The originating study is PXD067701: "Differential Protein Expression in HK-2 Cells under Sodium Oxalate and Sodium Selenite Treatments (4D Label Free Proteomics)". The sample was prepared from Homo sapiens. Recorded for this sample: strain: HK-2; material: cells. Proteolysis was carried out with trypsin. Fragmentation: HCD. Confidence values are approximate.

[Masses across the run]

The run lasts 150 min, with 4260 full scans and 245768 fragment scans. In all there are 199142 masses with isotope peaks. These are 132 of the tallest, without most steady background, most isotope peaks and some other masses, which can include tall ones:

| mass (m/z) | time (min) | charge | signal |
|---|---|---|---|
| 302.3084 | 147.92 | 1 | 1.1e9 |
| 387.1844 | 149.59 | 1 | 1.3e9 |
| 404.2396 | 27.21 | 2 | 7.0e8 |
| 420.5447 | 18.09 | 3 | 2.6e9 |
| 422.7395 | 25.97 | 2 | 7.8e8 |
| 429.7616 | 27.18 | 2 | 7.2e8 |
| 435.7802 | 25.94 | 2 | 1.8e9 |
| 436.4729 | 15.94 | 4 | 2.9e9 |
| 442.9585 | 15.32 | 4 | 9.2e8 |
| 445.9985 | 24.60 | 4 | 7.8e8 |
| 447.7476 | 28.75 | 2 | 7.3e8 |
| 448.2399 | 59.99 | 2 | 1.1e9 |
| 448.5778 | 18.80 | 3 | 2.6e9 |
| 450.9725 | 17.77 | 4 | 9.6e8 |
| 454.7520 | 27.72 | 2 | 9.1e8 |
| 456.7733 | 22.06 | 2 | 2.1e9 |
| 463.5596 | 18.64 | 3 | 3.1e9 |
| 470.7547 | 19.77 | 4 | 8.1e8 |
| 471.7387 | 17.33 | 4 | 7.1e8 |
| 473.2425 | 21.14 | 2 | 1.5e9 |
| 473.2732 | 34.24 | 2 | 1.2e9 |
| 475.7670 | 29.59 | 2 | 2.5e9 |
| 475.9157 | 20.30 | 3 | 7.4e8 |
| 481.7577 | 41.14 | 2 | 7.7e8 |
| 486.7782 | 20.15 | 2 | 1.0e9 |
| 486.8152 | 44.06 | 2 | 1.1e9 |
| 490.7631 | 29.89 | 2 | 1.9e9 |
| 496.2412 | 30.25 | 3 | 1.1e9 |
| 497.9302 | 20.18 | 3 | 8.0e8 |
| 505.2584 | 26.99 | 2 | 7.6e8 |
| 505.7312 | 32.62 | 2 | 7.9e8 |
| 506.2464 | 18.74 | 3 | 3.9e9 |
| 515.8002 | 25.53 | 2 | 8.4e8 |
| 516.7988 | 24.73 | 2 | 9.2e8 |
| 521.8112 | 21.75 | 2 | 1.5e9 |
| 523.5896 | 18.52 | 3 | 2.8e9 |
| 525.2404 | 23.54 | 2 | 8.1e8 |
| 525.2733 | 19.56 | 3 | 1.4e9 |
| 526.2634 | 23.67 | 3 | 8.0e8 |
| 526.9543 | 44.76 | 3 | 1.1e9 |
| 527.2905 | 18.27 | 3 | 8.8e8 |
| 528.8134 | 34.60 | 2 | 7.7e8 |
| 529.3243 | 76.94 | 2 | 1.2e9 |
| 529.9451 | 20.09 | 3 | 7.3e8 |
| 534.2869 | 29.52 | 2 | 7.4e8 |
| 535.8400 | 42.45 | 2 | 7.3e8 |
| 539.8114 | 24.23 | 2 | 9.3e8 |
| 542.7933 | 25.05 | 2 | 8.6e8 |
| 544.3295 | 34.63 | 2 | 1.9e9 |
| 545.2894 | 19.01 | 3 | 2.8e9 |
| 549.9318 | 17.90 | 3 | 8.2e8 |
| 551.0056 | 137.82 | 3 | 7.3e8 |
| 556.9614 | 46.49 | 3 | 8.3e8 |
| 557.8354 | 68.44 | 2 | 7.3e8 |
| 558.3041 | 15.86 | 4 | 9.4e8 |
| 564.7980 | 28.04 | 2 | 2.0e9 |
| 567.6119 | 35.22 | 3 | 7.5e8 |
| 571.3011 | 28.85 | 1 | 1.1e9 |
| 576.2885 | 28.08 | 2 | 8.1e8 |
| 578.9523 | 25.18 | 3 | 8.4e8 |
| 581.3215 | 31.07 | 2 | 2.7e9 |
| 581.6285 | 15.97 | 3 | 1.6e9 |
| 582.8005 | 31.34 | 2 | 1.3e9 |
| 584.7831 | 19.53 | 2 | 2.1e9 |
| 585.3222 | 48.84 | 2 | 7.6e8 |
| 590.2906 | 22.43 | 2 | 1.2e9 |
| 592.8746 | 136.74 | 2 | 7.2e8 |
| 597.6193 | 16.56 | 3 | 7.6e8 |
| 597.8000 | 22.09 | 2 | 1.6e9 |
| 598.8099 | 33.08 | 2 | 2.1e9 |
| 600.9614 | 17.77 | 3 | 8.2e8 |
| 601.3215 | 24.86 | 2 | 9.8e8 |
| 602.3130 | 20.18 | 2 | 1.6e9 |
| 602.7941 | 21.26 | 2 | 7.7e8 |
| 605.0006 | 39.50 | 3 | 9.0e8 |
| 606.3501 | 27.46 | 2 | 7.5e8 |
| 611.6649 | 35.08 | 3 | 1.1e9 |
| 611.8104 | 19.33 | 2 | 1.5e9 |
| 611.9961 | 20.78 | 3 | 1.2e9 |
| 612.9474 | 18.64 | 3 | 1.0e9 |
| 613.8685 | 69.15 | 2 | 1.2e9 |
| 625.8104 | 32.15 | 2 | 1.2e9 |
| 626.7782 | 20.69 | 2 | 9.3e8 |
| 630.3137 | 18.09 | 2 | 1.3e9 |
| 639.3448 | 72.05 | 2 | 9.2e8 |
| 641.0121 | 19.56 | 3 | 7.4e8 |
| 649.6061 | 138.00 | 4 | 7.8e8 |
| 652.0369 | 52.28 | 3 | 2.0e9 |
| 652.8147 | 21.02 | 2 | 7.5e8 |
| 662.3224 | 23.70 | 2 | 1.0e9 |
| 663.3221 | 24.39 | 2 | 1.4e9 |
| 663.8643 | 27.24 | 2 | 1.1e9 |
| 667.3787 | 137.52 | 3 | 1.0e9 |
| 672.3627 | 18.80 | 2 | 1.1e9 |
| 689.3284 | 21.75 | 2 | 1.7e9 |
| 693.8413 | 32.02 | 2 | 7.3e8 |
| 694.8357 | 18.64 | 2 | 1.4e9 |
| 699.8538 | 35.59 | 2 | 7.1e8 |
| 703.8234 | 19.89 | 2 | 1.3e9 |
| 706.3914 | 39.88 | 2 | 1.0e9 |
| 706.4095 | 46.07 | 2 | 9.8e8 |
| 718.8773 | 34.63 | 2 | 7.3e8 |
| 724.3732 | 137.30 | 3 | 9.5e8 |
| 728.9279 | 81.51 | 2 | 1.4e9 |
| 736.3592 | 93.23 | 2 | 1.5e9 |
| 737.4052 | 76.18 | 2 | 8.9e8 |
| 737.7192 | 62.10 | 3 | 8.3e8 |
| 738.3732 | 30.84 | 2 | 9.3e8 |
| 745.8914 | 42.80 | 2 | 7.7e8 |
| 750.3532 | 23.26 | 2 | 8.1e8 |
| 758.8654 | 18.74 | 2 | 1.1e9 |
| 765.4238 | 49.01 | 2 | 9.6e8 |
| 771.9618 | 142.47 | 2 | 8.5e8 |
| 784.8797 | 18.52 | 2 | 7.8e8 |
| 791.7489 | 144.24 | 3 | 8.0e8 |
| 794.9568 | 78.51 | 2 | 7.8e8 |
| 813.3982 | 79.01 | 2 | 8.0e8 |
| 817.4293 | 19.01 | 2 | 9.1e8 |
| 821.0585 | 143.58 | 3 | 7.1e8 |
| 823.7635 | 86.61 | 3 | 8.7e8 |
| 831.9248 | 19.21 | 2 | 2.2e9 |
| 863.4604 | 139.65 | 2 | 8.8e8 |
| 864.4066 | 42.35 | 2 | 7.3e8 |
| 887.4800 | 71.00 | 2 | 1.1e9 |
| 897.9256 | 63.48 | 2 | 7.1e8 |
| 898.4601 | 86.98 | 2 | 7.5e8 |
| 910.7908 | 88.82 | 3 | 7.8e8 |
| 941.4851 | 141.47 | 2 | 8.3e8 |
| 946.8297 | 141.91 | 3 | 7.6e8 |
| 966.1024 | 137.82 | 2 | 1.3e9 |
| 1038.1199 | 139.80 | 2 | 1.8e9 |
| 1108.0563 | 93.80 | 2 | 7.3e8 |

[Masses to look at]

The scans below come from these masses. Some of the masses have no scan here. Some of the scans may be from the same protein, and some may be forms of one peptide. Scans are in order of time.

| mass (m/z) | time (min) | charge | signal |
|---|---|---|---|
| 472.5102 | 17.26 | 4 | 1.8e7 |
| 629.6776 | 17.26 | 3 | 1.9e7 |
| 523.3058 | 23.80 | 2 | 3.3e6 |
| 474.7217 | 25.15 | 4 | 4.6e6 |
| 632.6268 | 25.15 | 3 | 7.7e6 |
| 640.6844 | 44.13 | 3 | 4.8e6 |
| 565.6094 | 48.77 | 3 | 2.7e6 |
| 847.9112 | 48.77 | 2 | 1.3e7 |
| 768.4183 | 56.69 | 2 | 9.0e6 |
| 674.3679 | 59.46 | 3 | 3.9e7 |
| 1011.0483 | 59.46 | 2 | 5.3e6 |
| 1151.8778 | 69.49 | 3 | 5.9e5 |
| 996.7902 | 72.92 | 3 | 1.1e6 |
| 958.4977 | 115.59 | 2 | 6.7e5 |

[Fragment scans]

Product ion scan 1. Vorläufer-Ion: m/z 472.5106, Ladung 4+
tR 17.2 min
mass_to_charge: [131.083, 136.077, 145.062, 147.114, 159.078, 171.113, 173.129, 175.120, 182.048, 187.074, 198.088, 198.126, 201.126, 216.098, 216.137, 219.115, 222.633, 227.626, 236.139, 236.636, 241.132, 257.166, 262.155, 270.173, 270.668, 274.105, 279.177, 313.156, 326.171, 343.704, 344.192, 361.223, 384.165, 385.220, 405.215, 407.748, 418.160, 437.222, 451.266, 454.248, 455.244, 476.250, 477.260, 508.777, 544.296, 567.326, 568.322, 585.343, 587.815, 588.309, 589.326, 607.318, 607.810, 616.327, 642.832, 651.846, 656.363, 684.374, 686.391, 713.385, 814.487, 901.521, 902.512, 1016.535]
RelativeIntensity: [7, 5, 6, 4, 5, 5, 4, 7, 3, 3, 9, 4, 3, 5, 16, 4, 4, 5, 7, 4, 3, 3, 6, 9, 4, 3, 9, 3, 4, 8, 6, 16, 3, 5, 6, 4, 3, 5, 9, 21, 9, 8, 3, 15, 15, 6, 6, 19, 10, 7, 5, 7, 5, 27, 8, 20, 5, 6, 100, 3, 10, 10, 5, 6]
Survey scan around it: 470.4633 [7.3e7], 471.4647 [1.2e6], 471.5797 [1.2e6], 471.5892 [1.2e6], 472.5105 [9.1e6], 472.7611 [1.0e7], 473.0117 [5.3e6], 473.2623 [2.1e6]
Peptide: KQQSIAGSADSKPIDVSR - 99%
Fragment annotation: 175.12 is y1 +R, 262.16 is y2 +S, 361.22 is y3 +V, 476.25 is y4 +D, 589.33 is y5 +I, 686.39 is y6 +P, 343.70 is y6^2, 814.49 is y7 +K, 407.75 is y7^2, 901.52 is y8 +S, 451.27 is y8^2, 1016.54 is y9 +D, 508.78 is y9^2, 544.30 is y10^2 +A, 587.82 is y11^2 +S, 616.33 is y12^2 +G, 651.85 is y13^2 +A, 257.17 is b2 +KQ, 385.22 is b3 +Q, 236.64 is b4^2 +S, 585.34 is b5 +I, 713.39 is b7 +AG, 344.19 is y3-17, 607.32 is y12-18^2, 607.81 is y12-17^2, 642.83 is y13-18^2, 454.25 is b4-18, 227.63 is b4-18^2, 567.33 is b5-18, 568.32 is b5-17, 131.08 is SA-28 internal, 145.06 is GS internal, 159.08 is SA internal, 173.13 is SI-28 internal, 187.07 is AD internal, 198.09 is QS-18 internal, 198.13 is SK-18 internal, 201.13 is SI internal, 216.10 is QS internal, 216.14 is SK internal, 274.11 is SAD internal

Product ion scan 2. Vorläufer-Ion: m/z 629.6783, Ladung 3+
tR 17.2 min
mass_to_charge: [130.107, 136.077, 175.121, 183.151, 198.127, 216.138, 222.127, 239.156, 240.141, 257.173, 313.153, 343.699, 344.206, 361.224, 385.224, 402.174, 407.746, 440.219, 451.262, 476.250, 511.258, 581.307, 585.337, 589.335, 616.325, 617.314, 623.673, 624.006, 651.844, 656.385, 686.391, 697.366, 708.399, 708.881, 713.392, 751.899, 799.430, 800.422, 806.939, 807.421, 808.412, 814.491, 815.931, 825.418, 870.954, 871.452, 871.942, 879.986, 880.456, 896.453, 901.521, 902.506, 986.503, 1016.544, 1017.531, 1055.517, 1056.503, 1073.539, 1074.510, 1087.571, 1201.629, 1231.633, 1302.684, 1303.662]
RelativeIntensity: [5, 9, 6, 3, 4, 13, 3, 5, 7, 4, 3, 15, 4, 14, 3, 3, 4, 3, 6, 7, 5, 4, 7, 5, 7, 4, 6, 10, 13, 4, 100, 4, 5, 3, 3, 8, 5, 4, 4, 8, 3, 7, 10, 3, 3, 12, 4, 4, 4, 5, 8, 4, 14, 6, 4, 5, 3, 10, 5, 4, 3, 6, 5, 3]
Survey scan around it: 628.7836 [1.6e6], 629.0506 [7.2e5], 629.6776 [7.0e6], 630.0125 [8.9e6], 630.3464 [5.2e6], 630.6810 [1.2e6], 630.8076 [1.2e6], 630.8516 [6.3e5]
Same neutral mass as scan 1, in a different charge state and at about the same time. The peaks in common include scan 1's y6^2, y7, y7^2, y8, y8^2, y9, y12^2 and y13^2.
Peptide: KQQSIAGSADSKPIDVSR - 99%
Fragment annotation: 175.12 is y1 +R, 361.22 is y3 +VS, 476.25 is y4 +D, 589.34 is y5 +I, 686.39 is y6 +P, 343.70 is y6^2, 814.49 is y7 +K, 407.75 is y7^2, 901.52 is y8 +S, 451.26 is y8^2, 1016.54 is y9 +D, 1087.57 is y10 +A, 1231.63 is y12 +GS, 616.33 is y12^2, 1302.68 is y13 +A, 651.84 is y13^2, 708.40 is y14^2 +I, 751.90 is y15^2 +S, 815.93 is y16^2 +Q, 385.22 is b3 +KQQ, 585.34 is b5 +SI, 656.39 is b6 +A, 713.39 is b7 +G, 800.42 is b8 +S, 986.50 is b10 +AD, 1073.54 is b11 +S, 1201.63 is b12 +K, 806.94 is y16-18^2, 807.42 is y16-17^2, 870.95 is y17-18^2, 871.45 is y17-17^2, 239.16 is b2-18, 240.14 is b2-17, 1055.52 is b11-18, 1056.50 is b11-17, 623.67 is prec-18^3, 624.01 is prec-17^3, 198.13 is SK-18 internal, 216.14 is SK internal

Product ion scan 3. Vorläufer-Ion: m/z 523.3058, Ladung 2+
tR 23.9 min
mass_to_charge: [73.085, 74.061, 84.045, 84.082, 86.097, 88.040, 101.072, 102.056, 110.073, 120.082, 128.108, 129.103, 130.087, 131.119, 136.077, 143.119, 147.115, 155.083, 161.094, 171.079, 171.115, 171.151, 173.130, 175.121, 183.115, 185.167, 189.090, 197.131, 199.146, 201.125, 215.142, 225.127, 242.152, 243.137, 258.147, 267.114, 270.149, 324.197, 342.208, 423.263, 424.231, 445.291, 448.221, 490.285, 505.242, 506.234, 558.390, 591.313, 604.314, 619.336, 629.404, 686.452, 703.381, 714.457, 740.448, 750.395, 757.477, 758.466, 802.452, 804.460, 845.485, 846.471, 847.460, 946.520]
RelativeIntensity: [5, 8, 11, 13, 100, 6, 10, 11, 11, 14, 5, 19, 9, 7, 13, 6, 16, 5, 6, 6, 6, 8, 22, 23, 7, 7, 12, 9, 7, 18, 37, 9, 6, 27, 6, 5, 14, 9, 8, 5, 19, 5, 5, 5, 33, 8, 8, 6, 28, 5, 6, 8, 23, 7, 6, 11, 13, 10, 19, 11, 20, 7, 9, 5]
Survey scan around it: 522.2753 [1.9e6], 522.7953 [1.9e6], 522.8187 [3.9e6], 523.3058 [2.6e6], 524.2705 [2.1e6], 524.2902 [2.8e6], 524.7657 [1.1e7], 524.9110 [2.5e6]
Peptide: VTSEEVIIR - 70%
Fragment annotation: 175.12 is y1 +R, 629.40 is y5, 845.49 is y7 +SE, 946.52 is y8 +T, 201.13 is b2 +VT, 740.45 is y6-18, 183.12 is b2-18, 270.15 is b3-18, 173.13 is a2, 324.20 is EVI-18 internal, 342.21 is EVI internal, 74.06 is immonium T, 84.05 is immonium E-18, 86.10 is immonium L/I, 102.06 is immonium E

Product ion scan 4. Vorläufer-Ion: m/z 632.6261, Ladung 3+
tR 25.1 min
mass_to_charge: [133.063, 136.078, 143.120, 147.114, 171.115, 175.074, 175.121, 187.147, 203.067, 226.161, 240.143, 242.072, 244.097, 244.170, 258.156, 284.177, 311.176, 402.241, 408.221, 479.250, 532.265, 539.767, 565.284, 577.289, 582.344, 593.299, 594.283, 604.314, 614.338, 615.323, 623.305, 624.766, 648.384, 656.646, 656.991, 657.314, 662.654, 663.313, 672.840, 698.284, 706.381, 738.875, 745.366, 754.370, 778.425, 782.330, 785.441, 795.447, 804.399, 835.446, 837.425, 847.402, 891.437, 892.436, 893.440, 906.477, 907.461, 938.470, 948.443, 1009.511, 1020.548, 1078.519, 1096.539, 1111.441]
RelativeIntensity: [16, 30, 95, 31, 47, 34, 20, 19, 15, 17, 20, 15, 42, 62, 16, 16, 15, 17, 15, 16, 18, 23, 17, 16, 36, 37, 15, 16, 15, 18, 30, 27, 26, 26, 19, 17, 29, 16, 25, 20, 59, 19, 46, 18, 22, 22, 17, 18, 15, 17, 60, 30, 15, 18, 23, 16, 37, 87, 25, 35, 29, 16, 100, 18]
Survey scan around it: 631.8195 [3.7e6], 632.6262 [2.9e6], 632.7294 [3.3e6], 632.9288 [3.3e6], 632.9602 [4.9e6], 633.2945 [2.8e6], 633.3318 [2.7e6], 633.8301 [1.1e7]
Peptide: DSGEYHC[+57.0215]VYHFVSAPK - 99%
Fragment annotation: 147.11 is y1 +K, 244.17 is y2 +P, 402.24 is y4 +SA, 648.38 is y6 +FV, 785.44 is y7 +H, 604.31 is y10^2 +C[+57.0215]VY, 672.84 is y11^2 +H, 754.37 is y12^2 +Y, 847.40 is y14^2 +GE, 594.28 is y15^3 +S, 203.07 is b2 +DS, 1111.44 is b9, 698.28 is b11^2 +HF, 745.37 is y12-18^2, 782.33 is b13-18^2, 175.07 is a2, 136.08 is immonium Y

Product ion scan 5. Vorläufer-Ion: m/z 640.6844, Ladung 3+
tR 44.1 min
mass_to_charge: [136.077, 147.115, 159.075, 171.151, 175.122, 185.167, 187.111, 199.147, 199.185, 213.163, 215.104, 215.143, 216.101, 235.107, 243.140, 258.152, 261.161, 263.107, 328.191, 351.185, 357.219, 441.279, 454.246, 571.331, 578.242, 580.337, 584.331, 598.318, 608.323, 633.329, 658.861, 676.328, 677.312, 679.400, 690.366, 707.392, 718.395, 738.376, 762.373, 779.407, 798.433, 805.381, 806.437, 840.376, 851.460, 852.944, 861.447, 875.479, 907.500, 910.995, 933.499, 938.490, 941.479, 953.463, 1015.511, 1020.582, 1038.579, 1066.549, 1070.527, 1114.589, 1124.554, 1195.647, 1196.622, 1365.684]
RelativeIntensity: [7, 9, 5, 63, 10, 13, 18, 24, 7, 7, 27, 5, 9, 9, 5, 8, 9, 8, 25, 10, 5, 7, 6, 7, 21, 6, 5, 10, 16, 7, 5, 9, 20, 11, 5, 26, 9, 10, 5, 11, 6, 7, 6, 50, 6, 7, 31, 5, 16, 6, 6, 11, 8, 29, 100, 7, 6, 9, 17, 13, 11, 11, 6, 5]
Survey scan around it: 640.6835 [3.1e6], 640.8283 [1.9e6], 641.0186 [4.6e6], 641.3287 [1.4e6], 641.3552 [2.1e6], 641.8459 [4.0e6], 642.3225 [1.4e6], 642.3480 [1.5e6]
Peptide: VVSGLVNHVPLEQMQNR - 90%
Fragment annotation: 175.12 is y1 +R, 676.33 is y5, 805.38 is y6 +E, 1015.51 is y8 +PL, 1114.59 is y9 +V, 1365.68 is y11 +NH, 861.45 is y15^2, 911.00 is y16^2 +V, 199.15 is b2 +VV, 852.94 is y15-17^2, 171.15 is a2, 351.19 is VNH internal, 357.22 is VSGL internal

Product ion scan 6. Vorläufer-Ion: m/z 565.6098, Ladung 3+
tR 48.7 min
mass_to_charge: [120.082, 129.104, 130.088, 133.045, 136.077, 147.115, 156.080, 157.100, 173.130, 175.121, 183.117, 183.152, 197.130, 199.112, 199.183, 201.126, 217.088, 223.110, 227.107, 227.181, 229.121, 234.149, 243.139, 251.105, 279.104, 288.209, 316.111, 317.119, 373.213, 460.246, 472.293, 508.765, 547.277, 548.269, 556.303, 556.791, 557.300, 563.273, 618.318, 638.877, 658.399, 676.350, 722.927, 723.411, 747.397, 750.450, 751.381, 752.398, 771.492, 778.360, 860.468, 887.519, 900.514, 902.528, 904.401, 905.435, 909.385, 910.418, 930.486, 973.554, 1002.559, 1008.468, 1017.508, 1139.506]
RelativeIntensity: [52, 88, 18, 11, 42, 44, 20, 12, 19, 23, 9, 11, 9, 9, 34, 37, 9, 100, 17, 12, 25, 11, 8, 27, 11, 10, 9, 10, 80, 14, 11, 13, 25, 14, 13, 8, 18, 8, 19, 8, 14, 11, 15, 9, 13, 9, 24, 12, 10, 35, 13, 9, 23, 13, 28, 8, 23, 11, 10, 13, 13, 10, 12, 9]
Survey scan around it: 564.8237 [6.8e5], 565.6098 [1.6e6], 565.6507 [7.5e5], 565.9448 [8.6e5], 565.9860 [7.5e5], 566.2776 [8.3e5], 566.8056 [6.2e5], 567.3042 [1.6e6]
Peptide: GVLSQAMVMC[+57.0215]ASSPEK - 99%
Fragment annotation: 147.12 is y1 +K, 373.21 is y3 +PE, 460.25 is y4 +S, 547.28 is y5 +S, 618.32 is y6 +A, 909.39 is y8 +MC[+57.0215], 1008.47 is y9 +V, 1139.51 is y10 +M, 157.10 is b2 +GV, 130.09 is y1-17, 129.10 is a2, 133.05 is immonium C(cam)

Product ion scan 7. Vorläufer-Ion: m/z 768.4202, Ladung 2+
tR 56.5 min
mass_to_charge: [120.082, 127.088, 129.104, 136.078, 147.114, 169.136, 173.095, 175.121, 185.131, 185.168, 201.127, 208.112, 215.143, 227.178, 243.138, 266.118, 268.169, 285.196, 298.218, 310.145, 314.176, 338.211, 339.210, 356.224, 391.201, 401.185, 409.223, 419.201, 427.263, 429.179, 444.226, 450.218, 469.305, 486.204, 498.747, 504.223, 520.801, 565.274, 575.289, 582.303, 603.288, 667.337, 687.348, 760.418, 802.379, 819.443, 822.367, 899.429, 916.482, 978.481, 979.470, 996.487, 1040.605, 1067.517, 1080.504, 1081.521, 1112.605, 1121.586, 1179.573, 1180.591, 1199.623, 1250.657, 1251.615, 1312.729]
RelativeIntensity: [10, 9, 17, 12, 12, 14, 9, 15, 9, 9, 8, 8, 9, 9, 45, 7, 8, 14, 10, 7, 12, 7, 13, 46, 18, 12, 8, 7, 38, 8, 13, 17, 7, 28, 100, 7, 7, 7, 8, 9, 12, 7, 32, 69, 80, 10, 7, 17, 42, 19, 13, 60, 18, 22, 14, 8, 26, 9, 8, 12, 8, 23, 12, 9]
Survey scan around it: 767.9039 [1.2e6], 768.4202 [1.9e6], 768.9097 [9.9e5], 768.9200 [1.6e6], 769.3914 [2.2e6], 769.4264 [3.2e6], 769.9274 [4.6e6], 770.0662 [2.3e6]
Peptide: IEILAPPN[+0.9840]GSVPGDR - 98%
Fragment annotation: 175.12 is y1 +R, 444.23 is y4 +PGD, 687.35 is y7 +GSV, 802.38 is y8 +N[+0.9840], 899.43 is y9 +P, 450.22 is y9^2, 996.49 is y10 +P, 498.75 is y10^2, 1067.52 is y11 +A, 1180.59 is y12 +L, 243.14 is b2 +IE, 356.22 is b3 +I, 469.31 is b4 +L, 978.48 is y10-18, 979.47 is y10-17, 582.30 is y12-17^2, 338.21 is b3-18, 215.14 is a2, 185.13 is LA internal, 227.18 is IL internal, 298.22 is ILA internal, 310.15 is PPN[+0.9840] internal, 427.26 is EILA internal

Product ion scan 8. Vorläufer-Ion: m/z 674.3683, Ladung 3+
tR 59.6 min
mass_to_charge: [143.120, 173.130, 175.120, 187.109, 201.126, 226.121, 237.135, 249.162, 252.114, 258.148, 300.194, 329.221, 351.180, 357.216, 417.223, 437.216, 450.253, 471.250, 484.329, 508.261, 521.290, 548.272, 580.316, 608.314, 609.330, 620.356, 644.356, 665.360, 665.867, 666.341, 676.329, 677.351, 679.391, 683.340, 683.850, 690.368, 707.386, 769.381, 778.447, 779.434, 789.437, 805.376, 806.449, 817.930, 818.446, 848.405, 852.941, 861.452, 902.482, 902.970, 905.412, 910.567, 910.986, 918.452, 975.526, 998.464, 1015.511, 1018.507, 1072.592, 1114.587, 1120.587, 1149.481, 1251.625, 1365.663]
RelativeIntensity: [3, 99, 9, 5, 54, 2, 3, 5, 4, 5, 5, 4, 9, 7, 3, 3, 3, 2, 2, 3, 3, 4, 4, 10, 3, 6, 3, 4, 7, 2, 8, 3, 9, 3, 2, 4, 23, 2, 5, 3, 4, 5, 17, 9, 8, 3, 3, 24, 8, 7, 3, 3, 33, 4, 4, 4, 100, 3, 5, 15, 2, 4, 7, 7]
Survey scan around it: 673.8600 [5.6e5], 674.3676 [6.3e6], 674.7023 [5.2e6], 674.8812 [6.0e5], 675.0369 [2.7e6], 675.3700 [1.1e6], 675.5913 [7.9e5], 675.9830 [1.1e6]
Relative to scan 5, this peptide measures about 101.05 Da heavier. The peaks in common include scan 5's y1, y5, y6, y8, y9, y11, y15^2 and y16^2. Moved by the same mass: that scan's b2 to 300.19 (b3 here).
Peptide: TVVSGLVNHVPLEQMQNR - 99%
Fragment annotation: 175.12 is y1 +R, 417.22 is y3 +QN, 548.27 is y4 +M, 676.33 is y5 +Q, 805.38 is y6 +E, 918.45 is y7 +L, 1015.51 is y8 +P, 508.26 is y8^2, 1114.59 is y9 +V, 1251.63 is y10 +H, 1365.66 is y11 +N, 683.34 is y11^2, 789.44 is y13^2 +LV, 817.93 is y14^2 +G, 861.45 is y15^2 +S, 910.99 is y16^2 +V, 201.13 is b2 +TV, 300.19 is b3 +V, 998.46 is y8-17, 852.94 is y15-17^2, 902.48 is y16-17^2, 173.13 is a2, 187.11 is VS internal, 252.11 is NH internal, 258.15 is SGL internal, 351.18 is VNH internal, 357.22 is VSGL internal, 450.25 is VNHV internal

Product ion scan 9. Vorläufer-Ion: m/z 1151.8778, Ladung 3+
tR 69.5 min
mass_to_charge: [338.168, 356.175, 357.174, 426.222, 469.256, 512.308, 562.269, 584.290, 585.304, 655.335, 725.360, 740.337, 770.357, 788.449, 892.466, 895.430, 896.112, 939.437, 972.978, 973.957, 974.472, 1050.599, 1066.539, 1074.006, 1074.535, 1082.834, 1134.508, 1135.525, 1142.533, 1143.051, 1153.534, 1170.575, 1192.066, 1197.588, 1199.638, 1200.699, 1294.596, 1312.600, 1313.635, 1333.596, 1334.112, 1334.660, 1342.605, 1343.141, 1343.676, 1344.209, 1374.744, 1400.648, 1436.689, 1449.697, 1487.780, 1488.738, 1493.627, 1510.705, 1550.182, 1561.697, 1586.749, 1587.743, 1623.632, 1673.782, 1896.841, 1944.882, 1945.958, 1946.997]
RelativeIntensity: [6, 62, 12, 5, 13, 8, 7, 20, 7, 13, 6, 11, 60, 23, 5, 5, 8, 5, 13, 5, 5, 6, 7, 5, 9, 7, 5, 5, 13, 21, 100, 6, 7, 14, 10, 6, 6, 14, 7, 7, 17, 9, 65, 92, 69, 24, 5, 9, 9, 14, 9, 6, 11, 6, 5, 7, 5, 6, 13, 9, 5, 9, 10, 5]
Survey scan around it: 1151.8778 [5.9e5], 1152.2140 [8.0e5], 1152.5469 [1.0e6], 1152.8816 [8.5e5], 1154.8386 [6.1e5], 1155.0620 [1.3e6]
Peptide: AHFLDADPGFVHSDGTISHHDMYDYLHLSR - 90%
Fragment annotation: 512.31 is y4, 788.45 is y6 +YL, 1066.54 is y8 +YD, 1197.59 is y9 +M, 1312.60 is y10 +D, 1449.70 is y11 +H, 1586.75 is y12 +H, 1673.78 is y13 +S, 1944.88 is y16 +GTI, 972.98 is y16^2, 1074.01 is y18^2 +SD, 1142.53 is y19^2 +H, 1192.07 is y20^2 +V, 1342.61 is y23^2 +PGF, 356.18 is b3 +AHF, 469.26 is b4 +L, 584.29 is b5 +D, 655.34 is b6 +A, 770.36 is b7 +D, 1170.58 is b11, 1333.60 is b24^2, 1294.60 is y10-18, 1334.11 is y23-17^2, 338.17 is b3-18, 1587.74 is b28-18^2

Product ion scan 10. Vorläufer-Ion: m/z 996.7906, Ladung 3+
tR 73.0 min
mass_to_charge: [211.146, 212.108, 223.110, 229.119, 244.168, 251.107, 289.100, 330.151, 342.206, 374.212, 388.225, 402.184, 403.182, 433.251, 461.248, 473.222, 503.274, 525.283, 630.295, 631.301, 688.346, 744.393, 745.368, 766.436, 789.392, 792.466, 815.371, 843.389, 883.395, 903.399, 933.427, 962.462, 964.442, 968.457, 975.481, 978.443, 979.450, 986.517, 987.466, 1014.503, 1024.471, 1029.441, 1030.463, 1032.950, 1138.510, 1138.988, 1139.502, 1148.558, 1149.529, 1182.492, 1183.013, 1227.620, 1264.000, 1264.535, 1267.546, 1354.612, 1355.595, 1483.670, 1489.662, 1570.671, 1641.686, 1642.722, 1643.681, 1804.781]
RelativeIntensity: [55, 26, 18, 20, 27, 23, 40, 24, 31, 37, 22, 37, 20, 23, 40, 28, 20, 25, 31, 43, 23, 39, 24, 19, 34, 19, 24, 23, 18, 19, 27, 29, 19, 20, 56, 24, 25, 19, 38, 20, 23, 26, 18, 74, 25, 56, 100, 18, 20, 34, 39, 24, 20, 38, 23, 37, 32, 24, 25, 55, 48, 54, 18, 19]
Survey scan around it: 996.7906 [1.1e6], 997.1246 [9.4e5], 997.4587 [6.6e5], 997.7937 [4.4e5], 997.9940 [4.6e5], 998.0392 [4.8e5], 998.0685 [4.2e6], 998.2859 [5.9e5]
Peptide: YSPIYSPDPYYASESEYWTYHGSPK at M+1 - 99%
Fragment annotation: 244.17 is y2 +PK, 388.23 is y4 +GS, 525.28 is y5 +H, 688.35 is y6 +Y, 789.39 is y7 +T, 975.48 is y8 +W, 1138.51 is y9 +Y, 1354.61 is y11 +SE, 1483.67 is y12 +E, 1570.67 is y13 +S, 1641.69 is y14 +A, 1804.78 is y15 +Y, 1032.95 is y17^2 +PY, 1138.99 is y19^2 +PD, 1182.49 is y20^2 +S, 251.11 is b2 +YS, 461.25 is b4 +PI, 330.15 is b3-18, 223.11 is a2

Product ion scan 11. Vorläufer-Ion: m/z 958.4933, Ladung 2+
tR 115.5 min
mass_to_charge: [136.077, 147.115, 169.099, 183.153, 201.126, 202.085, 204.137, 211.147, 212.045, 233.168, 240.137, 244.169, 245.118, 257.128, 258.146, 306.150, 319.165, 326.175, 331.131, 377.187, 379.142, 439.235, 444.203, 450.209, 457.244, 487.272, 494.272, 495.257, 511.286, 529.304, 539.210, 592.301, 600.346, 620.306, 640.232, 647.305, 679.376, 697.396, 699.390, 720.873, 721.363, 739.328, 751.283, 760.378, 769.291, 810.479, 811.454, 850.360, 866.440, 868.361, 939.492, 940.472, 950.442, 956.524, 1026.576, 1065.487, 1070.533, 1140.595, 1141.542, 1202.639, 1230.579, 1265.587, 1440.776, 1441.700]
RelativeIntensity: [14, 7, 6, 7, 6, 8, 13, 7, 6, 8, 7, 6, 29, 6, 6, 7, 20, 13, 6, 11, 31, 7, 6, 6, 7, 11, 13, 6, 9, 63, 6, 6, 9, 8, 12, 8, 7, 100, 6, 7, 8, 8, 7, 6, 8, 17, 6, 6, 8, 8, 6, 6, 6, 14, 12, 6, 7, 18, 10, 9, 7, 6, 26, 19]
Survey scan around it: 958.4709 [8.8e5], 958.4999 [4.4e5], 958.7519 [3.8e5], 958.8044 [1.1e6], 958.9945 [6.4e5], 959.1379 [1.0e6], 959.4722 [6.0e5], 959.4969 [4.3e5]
Peptide: VSAFAPIC[+57.0215]NPVLC[+57.0215]PWGK - 90%
Fragment annotation: 147.12 is y1 +K, 204.14 is y2 +G, 487.27 is y4 +PW, 647.31 is y5 +C[+57.0215], 760.38 is y6 +L, 956.52 is y8 +PV, 1070.53 is y9 +N, 1230.58 is y10 +C[+57.0215], 720.87 is y12^2 +PI, 258.15 is b3 +VSA, 939.49 is y8-17, 169.10 is b2-18, 240.14 is b3-18

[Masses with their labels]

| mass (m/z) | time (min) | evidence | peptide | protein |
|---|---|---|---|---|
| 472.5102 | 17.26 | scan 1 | KQQSIAGSADSKPIDVSR | AIMP1 |
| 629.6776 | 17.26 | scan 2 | KQQSIAGSADSKPIDVSR | AIMP1 |
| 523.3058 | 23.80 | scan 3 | VTSEEVIIR (uncertain) | NPTN, if the peptide is right |
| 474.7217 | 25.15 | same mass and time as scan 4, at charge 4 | DSGEYHC[+57.0215]VYHFVSAPK | NPTN |
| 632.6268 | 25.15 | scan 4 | DSGEYHC[+57.0215]VYHFVSAPK | NPTN |
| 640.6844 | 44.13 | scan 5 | VVSGLVNHVPLEQMQNR | AIMP1 |
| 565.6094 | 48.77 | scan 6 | GVLSQAMVMC[+57.0215]ASSPEK | AIMP1 |
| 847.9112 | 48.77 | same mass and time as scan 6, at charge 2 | GVLSQAMVMC[+57.0215]ASSPEK | AIMP1 |
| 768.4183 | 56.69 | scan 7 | IEILAPPN[+0.9840]GSVPGDR | AIMP1 |
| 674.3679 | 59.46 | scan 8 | TVVSGLVNHVPLEQMQNR | AIMP1 |
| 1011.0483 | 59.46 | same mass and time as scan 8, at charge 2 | TVVSGLVNHVPLEQMQNR | AIMP1 |
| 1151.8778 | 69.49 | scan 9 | AHFLDADPGFVHSDGTISHHDMYDYLHLSR | PAFAH1B3 |
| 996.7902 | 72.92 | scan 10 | YSPIYSPDPYYASESEYWTYHGSPK at M+1 | ABLIM3 |
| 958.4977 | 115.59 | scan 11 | VSAFAPIC[+57.0215]NPVLC[+57.0215]PWGK | ESD |

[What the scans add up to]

- Scans 1, 2, 5, 6, 7 and 8: 5 peptides of Aminoacyl tRNA synthase complex-interacting multifunctional protein 1 (AIMP1, Q12904). These scans cover residues 137-154, 188-205 and 220-250 of its 312 residues.